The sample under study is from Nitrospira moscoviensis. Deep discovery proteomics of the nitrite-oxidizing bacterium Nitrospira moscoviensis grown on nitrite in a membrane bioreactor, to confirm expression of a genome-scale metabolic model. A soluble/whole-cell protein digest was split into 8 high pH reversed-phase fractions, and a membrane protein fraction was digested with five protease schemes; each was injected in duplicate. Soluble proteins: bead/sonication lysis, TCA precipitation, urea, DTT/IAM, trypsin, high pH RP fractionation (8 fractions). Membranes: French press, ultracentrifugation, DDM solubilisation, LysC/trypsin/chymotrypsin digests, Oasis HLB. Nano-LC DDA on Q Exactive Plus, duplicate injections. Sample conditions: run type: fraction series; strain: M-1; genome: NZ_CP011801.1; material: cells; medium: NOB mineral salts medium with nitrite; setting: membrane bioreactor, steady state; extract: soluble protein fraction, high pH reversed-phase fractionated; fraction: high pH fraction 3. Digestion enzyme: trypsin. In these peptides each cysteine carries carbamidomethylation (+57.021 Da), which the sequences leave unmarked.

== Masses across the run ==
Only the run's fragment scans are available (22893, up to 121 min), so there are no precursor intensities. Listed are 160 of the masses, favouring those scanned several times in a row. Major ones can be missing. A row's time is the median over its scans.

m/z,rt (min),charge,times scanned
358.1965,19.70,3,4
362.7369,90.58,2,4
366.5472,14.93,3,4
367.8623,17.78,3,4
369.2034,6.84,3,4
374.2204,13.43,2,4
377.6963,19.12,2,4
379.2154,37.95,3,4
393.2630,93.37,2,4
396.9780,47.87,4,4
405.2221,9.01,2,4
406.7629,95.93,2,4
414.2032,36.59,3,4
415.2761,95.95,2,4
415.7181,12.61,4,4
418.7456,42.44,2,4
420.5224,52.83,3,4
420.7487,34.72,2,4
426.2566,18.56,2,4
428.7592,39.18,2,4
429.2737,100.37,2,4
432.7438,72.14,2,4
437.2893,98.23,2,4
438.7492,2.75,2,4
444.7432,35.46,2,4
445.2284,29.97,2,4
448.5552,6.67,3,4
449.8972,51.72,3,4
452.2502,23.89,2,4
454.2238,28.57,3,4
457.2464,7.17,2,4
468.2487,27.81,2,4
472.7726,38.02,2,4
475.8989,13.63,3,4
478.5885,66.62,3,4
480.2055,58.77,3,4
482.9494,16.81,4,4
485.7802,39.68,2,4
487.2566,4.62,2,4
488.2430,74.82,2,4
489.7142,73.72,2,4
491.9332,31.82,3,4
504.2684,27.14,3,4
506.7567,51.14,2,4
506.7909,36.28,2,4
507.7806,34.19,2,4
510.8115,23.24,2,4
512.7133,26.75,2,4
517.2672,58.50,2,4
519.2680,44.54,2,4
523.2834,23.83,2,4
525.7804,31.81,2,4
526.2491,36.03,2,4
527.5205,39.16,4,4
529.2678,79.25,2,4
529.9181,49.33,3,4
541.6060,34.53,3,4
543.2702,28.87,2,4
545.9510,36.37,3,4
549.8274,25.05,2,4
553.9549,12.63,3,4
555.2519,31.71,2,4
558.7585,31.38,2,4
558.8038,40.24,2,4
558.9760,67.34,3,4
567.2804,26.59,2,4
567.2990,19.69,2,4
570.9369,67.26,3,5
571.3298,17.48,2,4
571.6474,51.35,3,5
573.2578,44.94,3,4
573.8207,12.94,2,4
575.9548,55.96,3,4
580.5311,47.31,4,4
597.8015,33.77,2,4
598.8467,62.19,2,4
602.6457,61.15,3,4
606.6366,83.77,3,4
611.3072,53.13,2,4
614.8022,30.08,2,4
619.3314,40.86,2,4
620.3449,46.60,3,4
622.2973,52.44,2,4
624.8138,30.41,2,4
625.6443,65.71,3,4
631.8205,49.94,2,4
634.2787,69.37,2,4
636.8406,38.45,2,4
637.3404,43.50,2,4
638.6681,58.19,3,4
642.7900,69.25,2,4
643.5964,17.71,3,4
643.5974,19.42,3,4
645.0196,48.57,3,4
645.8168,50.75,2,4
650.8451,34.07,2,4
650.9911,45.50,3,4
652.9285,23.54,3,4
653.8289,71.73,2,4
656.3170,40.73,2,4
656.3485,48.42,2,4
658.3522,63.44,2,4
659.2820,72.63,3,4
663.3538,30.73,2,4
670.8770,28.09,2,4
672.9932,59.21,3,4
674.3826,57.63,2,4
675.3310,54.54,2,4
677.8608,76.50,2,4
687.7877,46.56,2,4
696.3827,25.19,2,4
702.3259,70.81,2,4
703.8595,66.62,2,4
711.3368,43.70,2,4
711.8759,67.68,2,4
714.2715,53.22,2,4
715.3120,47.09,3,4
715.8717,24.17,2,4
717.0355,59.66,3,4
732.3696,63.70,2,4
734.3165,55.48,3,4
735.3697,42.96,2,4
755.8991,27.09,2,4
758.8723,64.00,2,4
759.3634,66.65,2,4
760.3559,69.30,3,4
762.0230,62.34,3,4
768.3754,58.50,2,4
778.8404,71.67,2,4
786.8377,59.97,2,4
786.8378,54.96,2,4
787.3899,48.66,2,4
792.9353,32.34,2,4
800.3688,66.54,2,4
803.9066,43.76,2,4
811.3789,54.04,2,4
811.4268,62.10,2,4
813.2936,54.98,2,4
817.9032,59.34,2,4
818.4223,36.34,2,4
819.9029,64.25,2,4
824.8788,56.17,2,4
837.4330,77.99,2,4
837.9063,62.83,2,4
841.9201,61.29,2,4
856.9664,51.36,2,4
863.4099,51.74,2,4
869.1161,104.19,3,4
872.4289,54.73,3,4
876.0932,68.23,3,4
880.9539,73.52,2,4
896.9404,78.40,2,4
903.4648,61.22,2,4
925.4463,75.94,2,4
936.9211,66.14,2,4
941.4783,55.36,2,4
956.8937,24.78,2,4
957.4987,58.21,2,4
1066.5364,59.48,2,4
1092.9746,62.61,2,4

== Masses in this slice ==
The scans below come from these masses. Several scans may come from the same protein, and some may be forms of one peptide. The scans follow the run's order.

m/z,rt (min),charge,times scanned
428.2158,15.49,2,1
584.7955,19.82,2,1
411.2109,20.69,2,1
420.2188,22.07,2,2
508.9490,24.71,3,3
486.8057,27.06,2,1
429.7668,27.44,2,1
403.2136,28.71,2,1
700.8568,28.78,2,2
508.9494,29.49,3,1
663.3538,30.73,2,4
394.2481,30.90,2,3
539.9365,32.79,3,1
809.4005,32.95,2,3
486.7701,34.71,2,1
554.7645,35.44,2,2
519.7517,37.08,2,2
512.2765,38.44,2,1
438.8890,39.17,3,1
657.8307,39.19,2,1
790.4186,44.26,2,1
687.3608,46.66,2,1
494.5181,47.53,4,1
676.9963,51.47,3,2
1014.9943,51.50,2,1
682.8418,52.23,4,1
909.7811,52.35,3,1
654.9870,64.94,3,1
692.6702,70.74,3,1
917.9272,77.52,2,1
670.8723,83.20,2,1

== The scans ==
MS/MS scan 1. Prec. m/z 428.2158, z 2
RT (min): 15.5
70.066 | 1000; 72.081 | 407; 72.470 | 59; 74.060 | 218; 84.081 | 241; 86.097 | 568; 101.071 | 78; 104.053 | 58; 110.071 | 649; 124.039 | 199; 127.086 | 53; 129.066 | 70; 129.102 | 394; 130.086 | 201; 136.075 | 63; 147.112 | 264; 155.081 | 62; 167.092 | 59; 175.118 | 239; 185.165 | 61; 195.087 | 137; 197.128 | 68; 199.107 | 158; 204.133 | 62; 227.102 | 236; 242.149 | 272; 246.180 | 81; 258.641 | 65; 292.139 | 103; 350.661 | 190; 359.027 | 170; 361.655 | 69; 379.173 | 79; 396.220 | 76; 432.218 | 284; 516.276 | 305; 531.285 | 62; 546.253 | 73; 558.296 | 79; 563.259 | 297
Peak labels: {"72.081": "immonium V", "84.081": "immonium K-NH3", "104.053": "immonium M", "129.102": "y1-H2O", "130.086": "y1-NH3", "136.075": "immonium Y", "147.112": "y1", "246.180": "y2", "396.220": "prec-CH4SO 2+", "546.253": "b5-CH4SO"}
Peptide call: M[Oxidation]YEAVVK
Probability correct: 90%

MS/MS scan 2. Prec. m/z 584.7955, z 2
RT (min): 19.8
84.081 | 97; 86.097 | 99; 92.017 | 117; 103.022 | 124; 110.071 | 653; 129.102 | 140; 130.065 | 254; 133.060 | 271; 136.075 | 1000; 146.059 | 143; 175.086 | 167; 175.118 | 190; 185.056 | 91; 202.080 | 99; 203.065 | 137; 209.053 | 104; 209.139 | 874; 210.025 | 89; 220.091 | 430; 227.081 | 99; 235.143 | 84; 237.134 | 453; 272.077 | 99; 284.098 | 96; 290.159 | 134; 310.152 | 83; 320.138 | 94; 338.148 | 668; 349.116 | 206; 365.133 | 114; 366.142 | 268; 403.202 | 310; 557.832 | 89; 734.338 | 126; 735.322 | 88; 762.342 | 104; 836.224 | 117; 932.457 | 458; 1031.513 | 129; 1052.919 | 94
Peak labels: {"86.097": "immonium L/I", "110.071": "immonium H", "175.118": "y1", "209.139": "a2", "237.134": "b2", "290.159": "b3-H2O", "403.202": "y4", "762.342": "y7", "932.457": "y9", "1031.513": "y10"}
Peptide call: HVAVIMDGNGR
Probability correct: 99%

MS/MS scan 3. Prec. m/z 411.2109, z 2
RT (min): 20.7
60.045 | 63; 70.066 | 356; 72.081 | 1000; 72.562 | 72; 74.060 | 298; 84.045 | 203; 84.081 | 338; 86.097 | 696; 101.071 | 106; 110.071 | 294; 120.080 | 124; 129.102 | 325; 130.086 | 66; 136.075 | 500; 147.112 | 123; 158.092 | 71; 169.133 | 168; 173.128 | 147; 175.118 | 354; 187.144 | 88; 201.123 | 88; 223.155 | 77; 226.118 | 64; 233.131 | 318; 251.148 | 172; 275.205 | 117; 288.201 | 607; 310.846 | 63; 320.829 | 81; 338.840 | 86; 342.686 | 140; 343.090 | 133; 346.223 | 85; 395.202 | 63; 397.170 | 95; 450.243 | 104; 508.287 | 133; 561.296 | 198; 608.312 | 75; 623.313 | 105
Peak labels: {"74.060": "immonium T", "86.097": "immonium L/I", "158.092": "y1-NH3", "175.118": "y1", "233.131": "a2", "288.201": "y2", "561.296": "y5"}
Peptide call: M[Oxidation]LGTDIR
Probability correct: 98%

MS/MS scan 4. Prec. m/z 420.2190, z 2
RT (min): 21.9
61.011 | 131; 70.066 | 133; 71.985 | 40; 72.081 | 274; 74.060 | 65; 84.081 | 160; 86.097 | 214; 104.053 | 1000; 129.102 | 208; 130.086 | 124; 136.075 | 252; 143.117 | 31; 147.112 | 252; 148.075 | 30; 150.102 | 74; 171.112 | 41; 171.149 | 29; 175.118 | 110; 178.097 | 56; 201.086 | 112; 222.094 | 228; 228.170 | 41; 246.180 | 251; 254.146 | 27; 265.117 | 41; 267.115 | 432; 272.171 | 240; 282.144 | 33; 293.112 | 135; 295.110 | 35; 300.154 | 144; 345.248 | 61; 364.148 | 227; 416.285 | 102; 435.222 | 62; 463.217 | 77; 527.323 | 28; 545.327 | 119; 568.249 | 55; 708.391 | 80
Peak labels: {"72.081": "immonium V", "84.081": "immonium K-NH3", "104.053": "immonium M", "129.102": "y1-H2O", "130.086": "y1-NH3", "136.075": "immonium Y", "143.117": "internal-AV-CO", "147.112": "y1", "171.112": "internal-AV", "201.086": "internal-EA", "228.170": "y2-H2O", "246.180": "y2", "265.117": "internal-YE-CO", "267.115": "a2", "282.144": "internal-EAV-H2O", "293.112": "internal-YE", "295.110": "b2", "300.154": "internal-EAV", "345.248": "y3", "364.148": "internal-YEA", "416.285": "y4", "463.217": "internal-YEAV", "545.327": "y5", "708.391": "y6"}
Peptide call: MYEAVVK
Probability correct: 99%

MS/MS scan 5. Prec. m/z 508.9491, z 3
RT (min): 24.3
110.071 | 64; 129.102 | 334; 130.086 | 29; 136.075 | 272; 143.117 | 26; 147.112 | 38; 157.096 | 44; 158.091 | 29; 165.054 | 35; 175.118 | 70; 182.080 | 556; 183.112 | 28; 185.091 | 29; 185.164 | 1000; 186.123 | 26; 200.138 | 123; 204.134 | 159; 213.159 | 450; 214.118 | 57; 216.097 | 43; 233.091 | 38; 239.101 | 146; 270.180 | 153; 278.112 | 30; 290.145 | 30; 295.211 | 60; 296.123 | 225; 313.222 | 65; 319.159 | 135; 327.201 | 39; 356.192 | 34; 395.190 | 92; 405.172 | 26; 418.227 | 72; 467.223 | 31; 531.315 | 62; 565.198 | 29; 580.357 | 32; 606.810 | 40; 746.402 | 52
Peak labels: {"129.102": "y1-H2O", "130.086": "y1-NH3", "147.112": "y1", "183.112": "b2-NH3", "186.123": "y2-H2O", "200.138": "b2", "204.134": "y2", "295.211": "b3-H2O", "313.222": "b3", "319.159": "y3", "418.227": "y4", "531.315": "y5", "606.810": "y12 2+", "746.402": "y7"}
Peptide call: AKLPPSGQSQLVDGK
Probability correct: 99%

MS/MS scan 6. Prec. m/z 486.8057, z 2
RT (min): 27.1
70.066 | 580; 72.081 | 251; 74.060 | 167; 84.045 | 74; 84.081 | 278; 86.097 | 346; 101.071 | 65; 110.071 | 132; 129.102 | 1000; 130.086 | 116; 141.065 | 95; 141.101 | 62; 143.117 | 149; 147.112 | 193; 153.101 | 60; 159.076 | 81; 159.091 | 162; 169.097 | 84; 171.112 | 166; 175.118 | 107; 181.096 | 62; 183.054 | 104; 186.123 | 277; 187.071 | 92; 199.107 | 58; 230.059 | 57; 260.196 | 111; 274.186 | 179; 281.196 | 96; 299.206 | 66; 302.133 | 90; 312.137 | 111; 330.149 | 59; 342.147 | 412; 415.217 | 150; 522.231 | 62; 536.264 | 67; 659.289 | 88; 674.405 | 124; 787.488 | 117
Peak labels: {"74.060": "immonium T", "84.045": "immonium E-H2O", "84.081": "immonium K-NH3", "86.097": "immonium L/I", "129.102": "y1-H2O", "130.086": "y1-NH3", "147.112": "y1", "169.097": "b2-NH3", "186.123": "b2", "260.196": "y2", "281.196": "b3-H2O", "299.206": "b3", "302.133": "internal-TAE", "415.217": "internal-LTAE", "674.405": "y6", "787.488": "y7"}
Peptide call: GKLTAEILK
Probability correct: 99%

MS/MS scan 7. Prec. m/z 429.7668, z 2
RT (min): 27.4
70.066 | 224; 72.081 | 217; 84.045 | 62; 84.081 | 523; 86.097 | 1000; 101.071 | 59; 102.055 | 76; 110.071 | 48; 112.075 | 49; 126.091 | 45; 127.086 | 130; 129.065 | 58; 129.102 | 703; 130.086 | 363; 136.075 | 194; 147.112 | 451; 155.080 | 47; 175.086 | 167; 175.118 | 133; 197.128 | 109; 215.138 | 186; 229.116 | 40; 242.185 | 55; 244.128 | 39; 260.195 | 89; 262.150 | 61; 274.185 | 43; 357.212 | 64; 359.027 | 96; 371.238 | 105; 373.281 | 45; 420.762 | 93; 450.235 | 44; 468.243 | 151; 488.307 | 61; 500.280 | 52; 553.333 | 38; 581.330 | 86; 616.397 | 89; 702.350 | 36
Peak labels: {"84.045": "immonium E-H2O", "84.081": "immonium K-NH3", "86.097": "immonium L/I", "102.055": "a1", "129.102": "y1-H2O", "130.086": "y1-NH3", "147.112": "y1", "215.138": "a2", "229.116": "internal-DL", "242.185": "y2-H2O", "244.128": "internal-KD", "260.195": "y2", "357.212": "internal-IKD", "373.281": "y3", "420.762": "prec-H2O 2+", "468.243": "b4-H2O", "488.307": "y4", "581.330": "b5-H2O", "616.397": "y5"}
Peptide call: EIKDLLK
Probability correct: 95%

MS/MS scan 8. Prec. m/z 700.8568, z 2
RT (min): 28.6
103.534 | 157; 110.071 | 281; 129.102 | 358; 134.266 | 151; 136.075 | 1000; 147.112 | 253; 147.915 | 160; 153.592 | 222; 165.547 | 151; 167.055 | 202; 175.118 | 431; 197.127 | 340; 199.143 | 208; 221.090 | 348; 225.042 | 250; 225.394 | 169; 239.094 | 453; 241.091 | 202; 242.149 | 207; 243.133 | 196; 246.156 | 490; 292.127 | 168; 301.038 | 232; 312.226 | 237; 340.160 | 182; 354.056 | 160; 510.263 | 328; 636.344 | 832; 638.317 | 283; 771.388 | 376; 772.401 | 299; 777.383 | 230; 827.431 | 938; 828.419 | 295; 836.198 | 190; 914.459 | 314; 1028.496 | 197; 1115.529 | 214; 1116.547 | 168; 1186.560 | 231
Peak labels: {"175.118": "y1", "197.127": "b2-H2O", "246.156": "y2", "827.431": "y7", "914.459": "y8", "1028.496": "y9", "1115.529": "y10", "1186.560": "y11"}
Peptide call: LTASNSPLQQDAR
Probability correct: 99%

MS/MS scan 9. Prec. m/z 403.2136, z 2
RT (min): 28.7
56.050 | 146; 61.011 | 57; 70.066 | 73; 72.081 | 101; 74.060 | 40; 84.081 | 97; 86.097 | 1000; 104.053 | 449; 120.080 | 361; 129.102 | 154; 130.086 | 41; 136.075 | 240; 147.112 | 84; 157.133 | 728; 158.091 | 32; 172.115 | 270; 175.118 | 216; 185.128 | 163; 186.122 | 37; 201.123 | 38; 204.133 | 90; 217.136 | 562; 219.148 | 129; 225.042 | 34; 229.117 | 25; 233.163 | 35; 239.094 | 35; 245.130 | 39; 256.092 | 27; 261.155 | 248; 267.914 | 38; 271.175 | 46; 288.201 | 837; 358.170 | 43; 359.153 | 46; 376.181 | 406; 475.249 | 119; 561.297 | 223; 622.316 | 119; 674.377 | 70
Relative to scan 3, this peptide measures about 15.99 Da lighter. The peaks in common include scan 3's y1, y2 and y5.
Peak labels: {"74.060": "immonium T", "86.097": "immonium L/I", "104.053": "immonium M", "158.091": "y1-NH3", "175.118": "y1", "201.123": "internal-DI-CO", "217.136": "a2", "229.117": "internal-DI", "245.130": "b2", "271.175": "y2-NH3", "288.201": "y2", "561.297": "y5", "674.377": "y6"}
Peptide call: MLGTDIR
Probability correct: 95%

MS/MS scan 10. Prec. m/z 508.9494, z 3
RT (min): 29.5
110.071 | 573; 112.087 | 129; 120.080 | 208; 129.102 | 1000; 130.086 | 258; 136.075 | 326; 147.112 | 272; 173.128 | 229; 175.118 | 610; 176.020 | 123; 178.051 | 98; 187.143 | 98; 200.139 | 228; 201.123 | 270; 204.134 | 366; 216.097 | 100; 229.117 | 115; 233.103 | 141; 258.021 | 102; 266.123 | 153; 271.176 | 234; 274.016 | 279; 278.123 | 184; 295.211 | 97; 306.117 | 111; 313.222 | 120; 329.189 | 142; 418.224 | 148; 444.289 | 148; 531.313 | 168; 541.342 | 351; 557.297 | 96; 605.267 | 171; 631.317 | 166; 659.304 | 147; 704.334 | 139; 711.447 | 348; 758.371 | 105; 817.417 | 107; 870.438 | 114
Same precursor as scan 5, but 5 min later. Recurring here: scan 5's b2, b3, y1, y2, y4 and y5.
Peak labels: {"129.102": "y1-H2O", "130.086": "y1-NH3", "147.112": "y1", "200.139": "b2", "204.134": "y2", "295.211": "b3-H2O", "313.222": "b3", "418.224": "y4", "531.313": "y5"}
Peptide call: AKLPPSGQSQLVDGK
Probability correct: 90%

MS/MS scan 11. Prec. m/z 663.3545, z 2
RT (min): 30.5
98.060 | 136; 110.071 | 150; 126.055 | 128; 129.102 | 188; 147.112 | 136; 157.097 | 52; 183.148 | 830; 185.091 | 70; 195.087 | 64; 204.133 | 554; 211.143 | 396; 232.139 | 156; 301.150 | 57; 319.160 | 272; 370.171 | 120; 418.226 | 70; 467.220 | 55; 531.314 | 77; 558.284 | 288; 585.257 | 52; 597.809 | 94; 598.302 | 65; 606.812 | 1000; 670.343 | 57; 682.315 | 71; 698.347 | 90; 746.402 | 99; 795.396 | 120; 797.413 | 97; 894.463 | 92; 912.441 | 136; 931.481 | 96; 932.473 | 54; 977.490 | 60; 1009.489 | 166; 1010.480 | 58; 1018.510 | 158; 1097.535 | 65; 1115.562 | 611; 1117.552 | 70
Relative to scan 5, this peptide measures about 199.13 Da lighter. The peaks in common include scan 5's y1, y2, y3, y4, y5, y7 and y12 2+.
Peak labels: {"129.102": "y1-H2O", "147.112": "y1", "157.097": "internal-PS-CO", "183.148": "a2", "185.091": "internal-PS", "204.133": "y2", "211.143": "b2", "301.150": "y3-H2O", "319.160": "y3", "370.171": "internal-PSGQ", "418.226": "y4", "467.220": "internal-PPSGQ", "531.314": "y5", "558.284": "y11 2+", "585.257": "internal-PSGQSQ", "597.809": "y12-H2O 2+", "598.302": "y12-NH3 2+", "606.812": "y12 2+", "746.402": "y7", "795.396": "b8", "931.481": "y9", "1018.510": "y10", "1115.562": "y11"}
Peptide call: LPPSGQSQLVDGK
Probability correct: 99%

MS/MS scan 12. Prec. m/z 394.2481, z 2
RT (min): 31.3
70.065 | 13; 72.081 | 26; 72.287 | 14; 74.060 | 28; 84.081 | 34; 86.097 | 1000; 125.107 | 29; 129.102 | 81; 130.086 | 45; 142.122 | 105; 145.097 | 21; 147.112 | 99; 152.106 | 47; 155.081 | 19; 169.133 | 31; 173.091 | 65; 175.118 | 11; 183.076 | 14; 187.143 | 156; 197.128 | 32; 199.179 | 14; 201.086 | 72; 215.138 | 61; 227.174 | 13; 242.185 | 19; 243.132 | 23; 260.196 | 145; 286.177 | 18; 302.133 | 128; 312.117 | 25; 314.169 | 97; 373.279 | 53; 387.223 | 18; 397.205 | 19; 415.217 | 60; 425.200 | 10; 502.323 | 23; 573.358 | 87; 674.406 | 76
Compared with scan 6, the neutral mass is about 185.12 Da lighter. Shared peaks include that scan's y1, y2 and y6.
Peak labels: {"74.060": "immonium T", "84.081": "immonium K-NH3", "86.097": "immonium L/I", "129.102": "y1-H2O", "130.086": "y1-NH3", "145.097": "internal-TA-CO", "147.112": "y1", "155.081": "internal-TA-H2O", "173.091": "internal-TA", "183.076": "internal-AE-H2O", "187.143": "a2", "197.128": "b2-H2O", "199.179": "internal-IL-CO", "201.086": "internal-AE", "215.138": "b2", "227.174": "internal-IL", "242.185": "y2-H2O", "243.132": "internal-EI", "260.196": "y2", "286.177": "b3", "302.133": "internal-TAE", "314.169": "internal-AEI", "373.279": "y3", "387.223": "a4", "397.205": "b4-H2O", "415.217": "b4", "502.323": "y4", "573.358": "y5", "674.406": "y6"}
Peptide call: LTAEILK
Probability correct: 99%

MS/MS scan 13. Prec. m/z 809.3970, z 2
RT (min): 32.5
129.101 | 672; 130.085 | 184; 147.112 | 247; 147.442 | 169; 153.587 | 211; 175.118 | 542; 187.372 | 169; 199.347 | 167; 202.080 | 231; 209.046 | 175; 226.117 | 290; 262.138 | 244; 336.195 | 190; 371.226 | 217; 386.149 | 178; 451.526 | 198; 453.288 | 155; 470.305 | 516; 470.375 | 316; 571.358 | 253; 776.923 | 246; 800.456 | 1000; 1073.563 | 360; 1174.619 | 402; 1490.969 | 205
Peak labels: {"175.118": "y1", "202.080": "b2", "470.305": "y4", "571.358": "y5", "800.456": "y7", "1073.563": "y9", "1174.619": "y10"}
Peptide call: SNQNTCITQTPVVR
Probability correct: 90%

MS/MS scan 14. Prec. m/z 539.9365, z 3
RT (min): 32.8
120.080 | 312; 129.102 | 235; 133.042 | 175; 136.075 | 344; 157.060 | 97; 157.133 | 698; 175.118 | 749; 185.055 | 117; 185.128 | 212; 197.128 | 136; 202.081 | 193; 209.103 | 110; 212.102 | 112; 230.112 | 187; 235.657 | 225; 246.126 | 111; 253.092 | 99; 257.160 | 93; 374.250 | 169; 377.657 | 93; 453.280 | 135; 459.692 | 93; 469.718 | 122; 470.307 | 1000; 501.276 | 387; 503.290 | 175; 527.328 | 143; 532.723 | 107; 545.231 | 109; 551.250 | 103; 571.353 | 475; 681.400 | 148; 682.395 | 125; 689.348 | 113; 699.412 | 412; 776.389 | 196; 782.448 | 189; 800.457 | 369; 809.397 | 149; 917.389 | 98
Same neutral mass as scan 13, in a different charge state and at about the same time. The peaks in common include scan 13's b2, y1, y4, y5 and y7.
Peak labels: {"133.042": "immonium C(cam)", "175.118": "y1", "185.055": "b2-NH3", "197.128": "internal-PV", "202.081": "b2", "212.102": "internal-TQ-H2O", "230.112": "internal-TQ", "235.657": "y4 2+", "257.160": "y2-NH3", "453.280": "y4-NH3", "470.307": "y4", "545.231": "b5", "571.353": "y5", "681.400": "y6-H2O", "699.412": "y6", "782.448": "y7-H2O", "800.457": "y7", "809.397": "prec 2+"}
Peptide call: SNQNTCITQTPVVR
Probability correct: 99%

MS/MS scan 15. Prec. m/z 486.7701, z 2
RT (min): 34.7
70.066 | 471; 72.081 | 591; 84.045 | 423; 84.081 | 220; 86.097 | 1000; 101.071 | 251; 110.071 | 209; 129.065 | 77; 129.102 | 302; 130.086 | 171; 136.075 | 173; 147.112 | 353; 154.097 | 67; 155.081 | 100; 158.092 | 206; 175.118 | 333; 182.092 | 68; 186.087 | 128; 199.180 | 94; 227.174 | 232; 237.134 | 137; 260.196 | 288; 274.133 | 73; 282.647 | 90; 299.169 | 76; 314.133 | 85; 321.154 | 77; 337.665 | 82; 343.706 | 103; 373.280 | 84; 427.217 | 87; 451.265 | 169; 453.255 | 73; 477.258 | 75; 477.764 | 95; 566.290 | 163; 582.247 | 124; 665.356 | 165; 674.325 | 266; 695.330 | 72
Peak labels: {"70.066": "immonium P", "84.045": "immonium Q-NH3", "84.081": "immonium K-NH3", "86.097": "immonium L/I", "101.071": "a1", "129.102": "y1-H2O", "130.086": "y1-NH3", "147.112": "y1", "182.092": "b2-H2O", "260.196": "y2", "314.133": "internal-PTD", "343.706": "y6 2+", "373.280": "y3", "427.217": "internal-PTDL", "477.764": "prec-H2O 2+", "582.247": "b6-H2O", "695.330": "b7-H2O"}
Peptide call: QASPTDLIK
Probability correct: 99%

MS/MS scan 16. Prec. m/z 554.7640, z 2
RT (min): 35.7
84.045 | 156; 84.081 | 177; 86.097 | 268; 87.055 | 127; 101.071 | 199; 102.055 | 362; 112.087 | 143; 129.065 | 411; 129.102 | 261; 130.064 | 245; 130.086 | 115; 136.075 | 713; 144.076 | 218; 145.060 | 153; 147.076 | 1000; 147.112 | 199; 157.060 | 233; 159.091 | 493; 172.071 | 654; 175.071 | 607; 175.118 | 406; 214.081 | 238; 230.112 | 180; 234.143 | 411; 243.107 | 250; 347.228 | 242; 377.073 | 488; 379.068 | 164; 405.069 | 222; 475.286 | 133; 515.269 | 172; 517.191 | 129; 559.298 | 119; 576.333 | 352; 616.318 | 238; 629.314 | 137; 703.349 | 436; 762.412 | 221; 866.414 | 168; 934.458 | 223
Peak labels: {"84.045": "immonium Q-NH3", "84.081": "immonium K-NH3", "86.097": "immonium L/I", "101.071": "immonium Q", "129.102": "y1-H2O", "130.086": "y1-NH3", "145.060": "internal-SG", "147.076": "a2", "147.112": "y1", "157.060": "b2-H2O", "159.091": "immonium W", "175.071": "b2", "214.081": "b3-H2O", "230.112": "internal-TQ", "234.143": "y2", "347.228": "y3", "475.286": "y4", "576.333": "y5", "762.412": "y6", "934.458": "y8"}
Peptide call: SSGDWTQLSK
Probability correct: 99%

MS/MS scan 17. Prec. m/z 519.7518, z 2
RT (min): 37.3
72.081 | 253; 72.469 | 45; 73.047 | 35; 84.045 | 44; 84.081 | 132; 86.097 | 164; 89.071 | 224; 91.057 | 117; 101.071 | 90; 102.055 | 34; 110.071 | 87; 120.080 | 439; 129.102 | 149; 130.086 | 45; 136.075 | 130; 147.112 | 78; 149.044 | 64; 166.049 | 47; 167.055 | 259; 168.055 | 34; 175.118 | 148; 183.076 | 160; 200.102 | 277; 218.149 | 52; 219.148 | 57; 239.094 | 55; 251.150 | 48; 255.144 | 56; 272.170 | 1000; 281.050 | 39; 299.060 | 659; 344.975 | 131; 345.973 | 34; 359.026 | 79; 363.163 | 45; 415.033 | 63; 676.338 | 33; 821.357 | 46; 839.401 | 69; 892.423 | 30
Peak labels: {"84.045": "immonium Q-NH3", "101.071": "immonium Q", "120.080": "immonium F", "136.075": "immonium Y", "175.118": "y1", "183.076": "b2-NH3", "200.102": "b2", "255.144": "y2-NH3", "272.170": "y2", "363.163": "b3", "676.338": "y6", "839.401": "y7"}
Peptide call: AQYAFADPR
Probability correct: 98%

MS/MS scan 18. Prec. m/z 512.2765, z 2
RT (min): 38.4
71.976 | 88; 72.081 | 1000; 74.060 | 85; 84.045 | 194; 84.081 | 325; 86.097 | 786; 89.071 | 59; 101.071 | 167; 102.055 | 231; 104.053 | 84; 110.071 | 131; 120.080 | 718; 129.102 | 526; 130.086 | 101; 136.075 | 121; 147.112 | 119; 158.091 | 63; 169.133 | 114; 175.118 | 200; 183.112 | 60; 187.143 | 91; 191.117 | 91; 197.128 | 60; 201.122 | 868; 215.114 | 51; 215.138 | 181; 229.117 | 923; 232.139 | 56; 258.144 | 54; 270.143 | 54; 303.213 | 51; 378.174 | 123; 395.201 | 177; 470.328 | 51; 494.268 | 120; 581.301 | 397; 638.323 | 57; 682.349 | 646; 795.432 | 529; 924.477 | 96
Peak labels: {"72.081": "immonium V", "74.060": "immonium T", "84.045": "immonium E-H2O", "86.097": "immonium L/I", "102.055": "immonium E", "136.075": "immonium Y", "158.091": "y1-NH3", "175.118": "y1", "187.143": "internal-IT-CO", "197.128": "internal-IT-H2O", "201.122": "a2", "215.114": "y2-NH3", "215.138": "internal-IT", "229.117": "b2", "232.139": "y2", "378.174": "y3-NH3", "395.201": "y3", "494.268": "y4", "581.301": "y5", "682.349": "y6", "795.432": "y7", "924.477": "y8"}
Peptide call: VEITSVYGR
Probability correct: 99%

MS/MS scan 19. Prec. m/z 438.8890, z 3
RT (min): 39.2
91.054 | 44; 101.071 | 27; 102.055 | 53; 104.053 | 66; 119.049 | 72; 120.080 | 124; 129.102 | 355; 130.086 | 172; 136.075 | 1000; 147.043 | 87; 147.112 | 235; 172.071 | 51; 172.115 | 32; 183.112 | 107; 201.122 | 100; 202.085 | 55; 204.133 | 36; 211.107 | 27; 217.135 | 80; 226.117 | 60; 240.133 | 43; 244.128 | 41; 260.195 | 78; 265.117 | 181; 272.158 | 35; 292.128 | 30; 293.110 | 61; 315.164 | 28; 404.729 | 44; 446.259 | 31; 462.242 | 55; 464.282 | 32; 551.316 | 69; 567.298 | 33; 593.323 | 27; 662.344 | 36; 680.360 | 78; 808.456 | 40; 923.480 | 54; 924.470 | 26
Peak labels: {"102.055": "immonium E", "120.080": "immonium F", "129.102": "y1-H2O", "130.086": "y1-NH3", "136.075": "immonium Y", "147.112": "y1", "204.133": "y3 2+", "244.128": "internal-DK", "260.195": "y2", "265.117": "a2", "292.128": "internal-SGF", "293.110": "b2", "404.729": "y7 2+", "462.242": "y8 2+", "464.282": "y4", "551.316": "y5", "567.298": "y10-H2O 2+", "662.344": "y6-H2O", "680.360": "y6", "808.456": "y7", "923.480": "y8"}
Peptide call: YEVDKESGFLK
Probability correct: 99%

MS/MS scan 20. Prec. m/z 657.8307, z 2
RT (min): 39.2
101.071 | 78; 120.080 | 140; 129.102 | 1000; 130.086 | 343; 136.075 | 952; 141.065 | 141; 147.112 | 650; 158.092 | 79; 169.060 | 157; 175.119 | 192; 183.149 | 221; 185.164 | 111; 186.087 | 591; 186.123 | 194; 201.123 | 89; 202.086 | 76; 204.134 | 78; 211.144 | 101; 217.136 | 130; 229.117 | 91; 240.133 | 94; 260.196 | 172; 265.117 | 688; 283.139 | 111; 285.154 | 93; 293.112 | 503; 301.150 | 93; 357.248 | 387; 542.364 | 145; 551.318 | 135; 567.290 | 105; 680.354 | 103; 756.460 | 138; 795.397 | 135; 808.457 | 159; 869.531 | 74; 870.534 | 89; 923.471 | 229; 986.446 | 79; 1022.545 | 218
Same neutral mass as scan 19, at another charge and at about the same time. Recurring here: scan 19's b2, y1, y2, y5, y6, y7 and y8.
Peak labels: {"120.080": "immonium F", "129.102": "y1-H2O", "130.086": "y1-NH3", "136.075": "immonium Y", "147.112": "y1", "201.123": "internal-EV-CO", "229.117": "internal-EV", "260.196": "y2", "265.117": "a2", "293.112": "b2", "551.318": "y5", "567.290": "y10-H2O 2+", "680.354": "y6", "808.457": "y7", "923.471": "y8", "1022.545": "y9"}
Peptide call: YEVDKESGFLK
Probability correct: 99%
Apparently also in the isolation window: ANVEAKEDQILVDGKPIK [z=3] - b2 186.087, b3 285.154, y3 357.248, y5 542.364, y7 756.460

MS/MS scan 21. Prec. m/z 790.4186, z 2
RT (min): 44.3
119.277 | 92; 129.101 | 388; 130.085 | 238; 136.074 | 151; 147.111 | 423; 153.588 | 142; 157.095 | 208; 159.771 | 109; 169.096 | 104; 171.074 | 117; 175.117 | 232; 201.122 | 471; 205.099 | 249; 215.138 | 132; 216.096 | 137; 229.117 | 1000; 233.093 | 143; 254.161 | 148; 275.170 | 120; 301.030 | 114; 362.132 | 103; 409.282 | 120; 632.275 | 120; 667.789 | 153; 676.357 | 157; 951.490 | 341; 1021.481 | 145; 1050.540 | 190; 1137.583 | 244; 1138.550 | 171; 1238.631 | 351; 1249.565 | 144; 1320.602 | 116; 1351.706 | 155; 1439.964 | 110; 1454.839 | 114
Relative to scan 18, the neutral mass is about 556.28 Da heavier. Shared peaks include that scan's b2. Shifted by that mass: that scan's y3 to 951.490 (y8 here), y4 to 1050.540 (y9 here), y5 to 1137.583 (y10 here), y6 to 1238.631 (y11 here), y7 to 1351.706 (y12 here).
Peak labels: {"129.101": "y1-H2O", "130.085": "y1-NH3", "136.074": "immonium Y", "147.111": "y1", "201.122": "a2", "215.138": "internal-IT", "229.117": "b2", "676.357": "y12 2+", "951.490": "y8", "1050.540": "y9", "1137.583": "y10", "1238.631": "y11", "1351.706": "y12"}
Peptide call: VEITSVYGRDEALK
Probability correct: 90%

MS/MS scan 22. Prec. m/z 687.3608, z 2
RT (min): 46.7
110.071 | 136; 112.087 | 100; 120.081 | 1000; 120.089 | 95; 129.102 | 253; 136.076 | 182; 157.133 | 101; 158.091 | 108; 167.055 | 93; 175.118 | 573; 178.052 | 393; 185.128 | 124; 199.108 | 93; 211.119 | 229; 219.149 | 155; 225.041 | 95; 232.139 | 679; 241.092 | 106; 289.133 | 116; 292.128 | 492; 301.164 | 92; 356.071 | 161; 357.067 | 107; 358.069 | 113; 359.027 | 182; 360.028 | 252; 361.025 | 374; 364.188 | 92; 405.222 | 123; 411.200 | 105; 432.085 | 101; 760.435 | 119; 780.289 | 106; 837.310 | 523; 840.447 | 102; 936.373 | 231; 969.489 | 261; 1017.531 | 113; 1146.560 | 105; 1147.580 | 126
Peak labels: {"112.087": "immonium R-NH3", "158.091": "y1-NH3", "175.118": "y1", "211.119": "b2-NH3", "289.133": "y2-NH3", "364.188": "b6 2+", "405.222": "y3", "760.435": "y6", "840.447": "b7", "969.489": "b8", "1017.531": "y8", "1146.560": "y9"}
Peptide call: AREQELLEVMR
Probability correct: 99%

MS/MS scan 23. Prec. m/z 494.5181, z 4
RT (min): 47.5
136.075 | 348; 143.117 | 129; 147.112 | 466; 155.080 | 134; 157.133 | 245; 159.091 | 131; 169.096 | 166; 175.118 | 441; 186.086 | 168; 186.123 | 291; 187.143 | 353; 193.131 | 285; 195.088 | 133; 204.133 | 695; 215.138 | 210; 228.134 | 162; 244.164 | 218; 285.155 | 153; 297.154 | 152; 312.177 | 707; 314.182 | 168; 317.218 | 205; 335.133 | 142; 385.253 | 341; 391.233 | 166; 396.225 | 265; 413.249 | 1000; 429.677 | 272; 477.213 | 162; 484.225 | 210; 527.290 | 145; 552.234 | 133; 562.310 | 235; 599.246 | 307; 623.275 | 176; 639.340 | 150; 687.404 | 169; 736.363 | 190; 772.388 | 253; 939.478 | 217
Peak labels: {"147.112": "y1", "169.096": "b2-NH3", "186.123": "b2", "204.133": "y2", "285.155": "internal-GQV", "297.154": "b3-NH3", "314.182": "b3", "317.218": "y3", "385.253": "a4", "396.225": "b4-NH3", "413.249": "b4", "562.310": "y11 2+", "639.340": "y13 2+", "687.404": "y7", "939.478": "y9"}
Peptide call: KGQVLGDGPAIDHGELALGK
Probability correct: 99%

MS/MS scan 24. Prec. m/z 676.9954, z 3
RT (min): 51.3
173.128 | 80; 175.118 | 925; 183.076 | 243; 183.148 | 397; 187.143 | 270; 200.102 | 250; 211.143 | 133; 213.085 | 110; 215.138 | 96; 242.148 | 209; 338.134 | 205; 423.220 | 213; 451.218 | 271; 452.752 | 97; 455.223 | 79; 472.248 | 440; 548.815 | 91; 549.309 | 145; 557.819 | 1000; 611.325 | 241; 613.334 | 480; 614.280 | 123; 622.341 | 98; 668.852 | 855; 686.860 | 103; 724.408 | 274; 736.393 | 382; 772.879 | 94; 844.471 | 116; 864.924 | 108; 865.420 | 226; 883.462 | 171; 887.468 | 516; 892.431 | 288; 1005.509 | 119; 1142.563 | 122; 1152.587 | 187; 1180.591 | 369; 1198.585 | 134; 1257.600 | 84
Peak labels: {"175.118": "y1", "183.076": "b2-NH3", "200.102": "b2", "772.879": "y14 2+", "864.924": "y16 2+", "892.431": "y8", "1005.509": "y9", "1142.563": "y10", "1257.600": "y11"}
Peptide call: AQTPSSSLDHLSESELTAR
Probability correct: 90%

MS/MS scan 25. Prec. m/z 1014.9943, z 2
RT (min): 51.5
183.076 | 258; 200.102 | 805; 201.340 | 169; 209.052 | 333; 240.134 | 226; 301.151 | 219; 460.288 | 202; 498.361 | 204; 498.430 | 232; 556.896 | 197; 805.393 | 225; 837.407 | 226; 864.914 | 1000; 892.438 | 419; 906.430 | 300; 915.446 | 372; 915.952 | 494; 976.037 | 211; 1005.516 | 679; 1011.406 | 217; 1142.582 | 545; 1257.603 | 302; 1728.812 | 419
Same neutral mass as scan 24, at another charge and at about the same time. Recurring here: that scan's b2, y8, y9, y10, y11 and y16 2+.
Peak labels: {"183.076": "b2-NH3", "200.102": "b2", "301.151": "b3", "460.288": "y4", "805.393": "y7", "864.914": "y16 2+", "892.438": "y8", "906.430": "y17-H2O 2+", "915.446": "y17 2+", "915.952": "y17 2+ 13C", "1005.516": "y9", "1142.582": "y10", "1257.603": "y11", "1728.812": "y16"}
Peptide call: AQTPSSSLDHLSESELTAR
Probability correct: 90%

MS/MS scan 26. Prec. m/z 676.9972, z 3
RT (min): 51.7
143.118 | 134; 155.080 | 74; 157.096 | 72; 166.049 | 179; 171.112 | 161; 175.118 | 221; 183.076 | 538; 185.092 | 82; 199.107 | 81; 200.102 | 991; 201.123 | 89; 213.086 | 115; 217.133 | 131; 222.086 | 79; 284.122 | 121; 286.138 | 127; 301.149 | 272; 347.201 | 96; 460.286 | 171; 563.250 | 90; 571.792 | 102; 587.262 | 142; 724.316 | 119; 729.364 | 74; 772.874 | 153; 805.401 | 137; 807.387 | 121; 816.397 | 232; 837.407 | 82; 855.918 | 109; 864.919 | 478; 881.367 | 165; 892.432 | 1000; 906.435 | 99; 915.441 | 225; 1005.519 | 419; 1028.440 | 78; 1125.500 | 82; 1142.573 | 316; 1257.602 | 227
Same neutral mass as scan 25, in a different charge state and at about the same time. The peaks in common include that scan's y4, y7, y8, y9, y10, y11, y16 2+ and y17 2+.
Peak labels: {"157.096": "internal-PS-CO", "171.112": "internal-TP-CO", "175.118": "y1", "183.076": "b2-NH3", "185.092": "internal-PS", "199.107": "internal-TP", "200.102": "b2", "201.123": "internal-SL", "284.122": "b3-NH3", "286.138": "internal-TPS", "301.149": "b3", "347.201": "y3", "460.286": "y4", "571.792": "y10 2+", "587.262": "internal-PSSSLD", "729.364": "y13 2+", "772.874": "y14 2+", "805.401": "y7", "807.387": "y15-H2O 2+", "816.397": "y15 2+", "855.918": "y16-H2O 2+", "864.919": "y16 2+", "892.432": "y8", "906.435": "y17-H2O 2+", "915.441": "y17 2+", "1005.519": "y9", "1142.573": "y10", "1257.602": "y11"}
Peptide call: AQTPSSSLDHLSESELTAR
Probability correct: 99%

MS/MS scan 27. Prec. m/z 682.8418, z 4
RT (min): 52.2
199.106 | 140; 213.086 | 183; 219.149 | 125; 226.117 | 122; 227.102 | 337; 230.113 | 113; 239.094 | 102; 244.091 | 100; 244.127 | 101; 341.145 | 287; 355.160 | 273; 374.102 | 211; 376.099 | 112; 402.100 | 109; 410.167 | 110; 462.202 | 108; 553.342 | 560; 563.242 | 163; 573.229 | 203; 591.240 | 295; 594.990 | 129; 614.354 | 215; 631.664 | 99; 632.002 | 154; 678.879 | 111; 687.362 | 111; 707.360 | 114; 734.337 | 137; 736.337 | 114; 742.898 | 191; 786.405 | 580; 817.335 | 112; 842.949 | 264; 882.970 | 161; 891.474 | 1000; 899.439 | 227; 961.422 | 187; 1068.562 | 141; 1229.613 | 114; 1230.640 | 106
Peak labels: {"199.106": "internal-PE-CO", "213.086": "b2", "226.117": "internal-QP", "227.102": "internal-PE", "244.091": "internal-DQ", "341.145": "b3", "355.160": "internal-PEQ", "410.167": "b4-H2O", "553.342": "y5", "563.242": "a5", "573.229": "b5-H2O", "591.240": "b5", "742.898": "y12 2+", "786.405": "y13 2+", "817.335": "b7", "842.949": "y14 2+", "882.970": "y15-NH3 2+", "891.474": "y15 2+", "1068.562": "y18 2+"}
Peptide call: PDQSYPEQPLSEEKRPYEPPALR selected as M+2
Probability correct: 90%

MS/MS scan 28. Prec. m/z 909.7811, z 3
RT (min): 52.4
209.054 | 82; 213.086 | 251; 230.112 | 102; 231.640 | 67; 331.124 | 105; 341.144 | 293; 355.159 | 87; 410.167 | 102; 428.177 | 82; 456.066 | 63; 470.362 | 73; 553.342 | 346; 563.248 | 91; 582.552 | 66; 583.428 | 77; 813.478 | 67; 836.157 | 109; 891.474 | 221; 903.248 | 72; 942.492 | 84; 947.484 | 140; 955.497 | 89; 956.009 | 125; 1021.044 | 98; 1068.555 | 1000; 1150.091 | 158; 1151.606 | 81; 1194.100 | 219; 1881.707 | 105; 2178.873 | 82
Peak labels: {"213.086": "b2", "331.124": "internal-DQS", "341.144": "b3", "355.159": "internal-PEQ", "410.167": "b4-H2O", "428.177": "b4", "553.342": "y5", "891.474": "y15 2+", "942.492": "y8", "955.497": "y16 2+", "1068.555": "y18 2+", "1150.091": "y19 2+"}
Peptide call: PDQSYPEQPLSEEKRPYEPPALR selected as M+1
Probability correct: 90%

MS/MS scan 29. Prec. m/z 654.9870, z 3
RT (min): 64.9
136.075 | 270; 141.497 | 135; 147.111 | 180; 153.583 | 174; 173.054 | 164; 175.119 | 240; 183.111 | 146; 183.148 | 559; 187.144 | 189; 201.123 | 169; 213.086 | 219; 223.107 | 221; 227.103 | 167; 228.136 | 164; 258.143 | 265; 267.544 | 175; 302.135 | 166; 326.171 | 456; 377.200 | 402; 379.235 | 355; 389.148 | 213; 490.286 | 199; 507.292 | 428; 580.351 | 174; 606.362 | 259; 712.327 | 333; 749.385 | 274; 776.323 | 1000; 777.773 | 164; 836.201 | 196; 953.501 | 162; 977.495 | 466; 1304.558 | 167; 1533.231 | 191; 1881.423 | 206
Peak labels: {"147.111": "y1", "258.143": "y2-H2O", "326.171": "internal-DPL", "377.200": "y3", "389.148": "internal-DIC", "490.286": "y4", "712.327": "b8-CH4SO", "749.385": "y6", "776.323": "b8", "977.495": "y8"}
Peptide call: KGM[Oxidation]VGDGDPLDICVLTEK
Probability correct: 90%

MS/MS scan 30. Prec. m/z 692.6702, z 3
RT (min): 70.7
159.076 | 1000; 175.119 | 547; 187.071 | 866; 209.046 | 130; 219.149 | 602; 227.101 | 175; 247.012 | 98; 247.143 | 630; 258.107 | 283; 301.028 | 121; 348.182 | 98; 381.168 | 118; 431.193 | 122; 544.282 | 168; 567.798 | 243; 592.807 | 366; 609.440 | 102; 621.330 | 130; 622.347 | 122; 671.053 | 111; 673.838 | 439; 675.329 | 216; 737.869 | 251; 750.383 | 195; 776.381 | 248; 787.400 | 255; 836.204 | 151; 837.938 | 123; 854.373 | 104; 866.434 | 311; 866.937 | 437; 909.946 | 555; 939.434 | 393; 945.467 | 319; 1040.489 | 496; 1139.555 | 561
Peak labels: {"159.076": "a2", "175.119": "y1", "187.071": "b2", "258.107": "b3", "567.798": "y9 2+", "621.330": "y5", "673.838": "y11 2+", "737.869": "y12 2+", "750.383": "y6", "787.400": "y13 2+", "837.938": "y14 2+", "866.434": "y15 2+", "866.937": "y15 2+ 13C", "909.946": "y16 2+", "945.467": "y17 2+"}
Peptide call: DAASGTVQPDRIDEALFDR
Probability correct: 99%

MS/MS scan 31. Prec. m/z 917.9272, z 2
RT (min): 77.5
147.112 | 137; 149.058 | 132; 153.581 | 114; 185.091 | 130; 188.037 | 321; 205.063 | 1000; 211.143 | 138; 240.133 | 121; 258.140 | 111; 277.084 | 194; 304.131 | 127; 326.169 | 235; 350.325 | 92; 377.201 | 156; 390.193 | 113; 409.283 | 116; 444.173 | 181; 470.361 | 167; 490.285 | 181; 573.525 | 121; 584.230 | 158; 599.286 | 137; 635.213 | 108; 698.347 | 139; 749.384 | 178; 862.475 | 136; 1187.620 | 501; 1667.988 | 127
Against scan 29, the neutral mass is about 128.10 Da lighter. Shared peaks include that scan's y1, y3, y4 and y6.
Peak labels: {"147.112": "y1", "205.063": "b2", "211.143": "internal-PL", "240.133": "b3-CH4SO", "258.140": "y2-H2O", "304.131": "b3", "326.169": "internal-DPL", "377.201": "y3", "490.285": "y4", "584.230": "b7-CH4SO", "599.286": "internal-PLDIC", "698.347": "internal-PLDICV", "749.384": "y6", "862.475": "y7", "1187.620": "y10"}
Peptide call: GM[Oxidation]VGDGDPLDICVLTEK
Probability correct: 99%

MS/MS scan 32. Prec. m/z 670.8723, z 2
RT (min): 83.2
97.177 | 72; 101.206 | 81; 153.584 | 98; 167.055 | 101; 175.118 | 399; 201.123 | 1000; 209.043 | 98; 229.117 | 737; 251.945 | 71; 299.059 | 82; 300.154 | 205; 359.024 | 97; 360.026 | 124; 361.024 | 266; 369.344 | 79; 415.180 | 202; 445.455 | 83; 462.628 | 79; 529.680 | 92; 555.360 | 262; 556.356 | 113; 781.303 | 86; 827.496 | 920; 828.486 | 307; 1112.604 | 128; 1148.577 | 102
Peak labels: {"175.118": "y1", "201.123": "a2", "229.117": "b2", "300.154": "b3", "415.180": "b4", "827.496": "y7"}
Peptide call: DIADVPITLIDR
Probability correct: 90%

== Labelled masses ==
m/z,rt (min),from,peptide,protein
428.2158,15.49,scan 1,M[Oxidation]YEAVVK,rpoB
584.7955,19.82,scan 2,HVAVIMDGNGR,ispU
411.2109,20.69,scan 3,M[Oxidation]LGTDIR,Uncharacterized protein (A0A0K2GF28)
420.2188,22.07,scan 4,MYEAVVK,rpoB
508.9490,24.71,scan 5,AKLPPSGQSQLVDGK,rpoB
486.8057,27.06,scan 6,GKLTAEILK,rpoB
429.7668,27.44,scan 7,EIKDLLK,rpoB
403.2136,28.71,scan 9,MLGTDIR,Uncharacterized protein (A0A0K2GF28)
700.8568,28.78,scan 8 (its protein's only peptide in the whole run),LTASNSPLQQDAR,PqiB family protein (A0A0K2GJE9) (rests on one peptide)
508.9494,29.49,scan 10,AKLPPSGQSQLVDGK,rpoB
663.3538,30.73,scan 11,LPPSGQSQLVDGK,rpoB
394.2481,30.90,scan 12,LTAEILK,rpoB
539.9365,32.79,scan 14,SNQNTCITQTPVVR,rpoB
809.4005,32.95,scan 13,SNQNTCITQTPVVR,rpoB
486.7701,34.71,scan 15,QASPTDLIK,diguanylate cyclase (A0A0K2G9L9)
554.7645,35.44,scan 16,SSGDWTQLSK,Uncharacterized protein (A0A0K2GF28)
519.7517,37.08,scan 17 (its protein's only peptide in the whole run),AQYAFADPR,BrnT family toxin (A0A0K2GHI2) (rests on one peptide)
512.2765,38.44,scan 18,VEITSVYGR,ppa
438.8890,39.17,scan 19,YEVDKESGFLK,ppa
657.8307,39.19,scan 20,YEVDKESGFLK,ppa
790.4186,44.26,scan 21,VEITSVYGRDEALK,ppa
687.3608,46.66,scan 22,AREQELLEVMR,diguanylate cyclase (A0A0K2G9L9)
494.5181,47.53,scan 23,KGQVLGDGPAIDHGELALGK,rpoB
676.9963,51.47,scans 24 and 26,AQTPSSSLDHLSESELTAR,ispU
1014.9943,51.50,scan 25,AQTPSSSLDHLSESELTAR,ispU
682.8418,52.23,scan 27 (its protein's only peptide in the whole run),PDQSYPEQPLSEEKRPYEPPALR selected as M+2,Lasso RiPP family leader peptide-containing protein (A0A0K2GE38) (rests on one peptide)
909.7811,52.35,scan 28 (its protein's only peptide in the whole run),PDQSYPEQPLSEEKRPYEPPALR selected as M+1,Lasso RiPP family leader peptide-containing protein (A0A0K2GE38) (rests on one peptide)
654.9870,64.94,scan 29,KGM[Oxidation]VGDGDPLDICVLTEK,ppa
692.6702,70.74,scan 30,DAASGTVQPDRIDEALFDR,ispU
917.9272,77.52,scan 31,GM[Oxidation]VGDGDPLDICVLTEK,ppa
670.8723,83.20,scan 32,DIADVPITLIDR,ppa

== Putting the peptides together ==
- Scans 1, 4, 5, 6, 7, 10, 11, 12, 13, 14 and 23: 8 peptides of DNA-directed RNA polymerase subunit beta (rpoB, A0A0K2GAJ6). These scans cover residues 767-780, 787-806, 1010-1018, 1168-1174, 1176-1190 and 1278-1284 of its 1318 residues.
- Scans 2, 24, 25, 26 and 30: 3 peptides of Isoprenyl transferase (ispU, A0A0K2GA60). These scans cover residues 2-20, 29-39 and 170-188 of its 261 residues.
- Scans 3, 9 and 16: 2 peptides of Uncharacterized protein (NITMOv2_3166, A0A0K2GF28). These scans cover residues 1-7 and 47-56 of its 113 residues.
- Scans 15 and 22: 2 peptides of diguanylate cyclase (NITMOv2_1123, A0A0K2G9L9). These scans cover residues 137-147 and 294-302 of its 334 residues.
- Scans 18, 19, 20, 21, 29, 31 and 32: 6 peptides of inorganic diphosphatase (ppa, A0A0K2GBL8). These scans cover residues 49-59, 97-114, 158-169 and 188-201 of its 228 residues.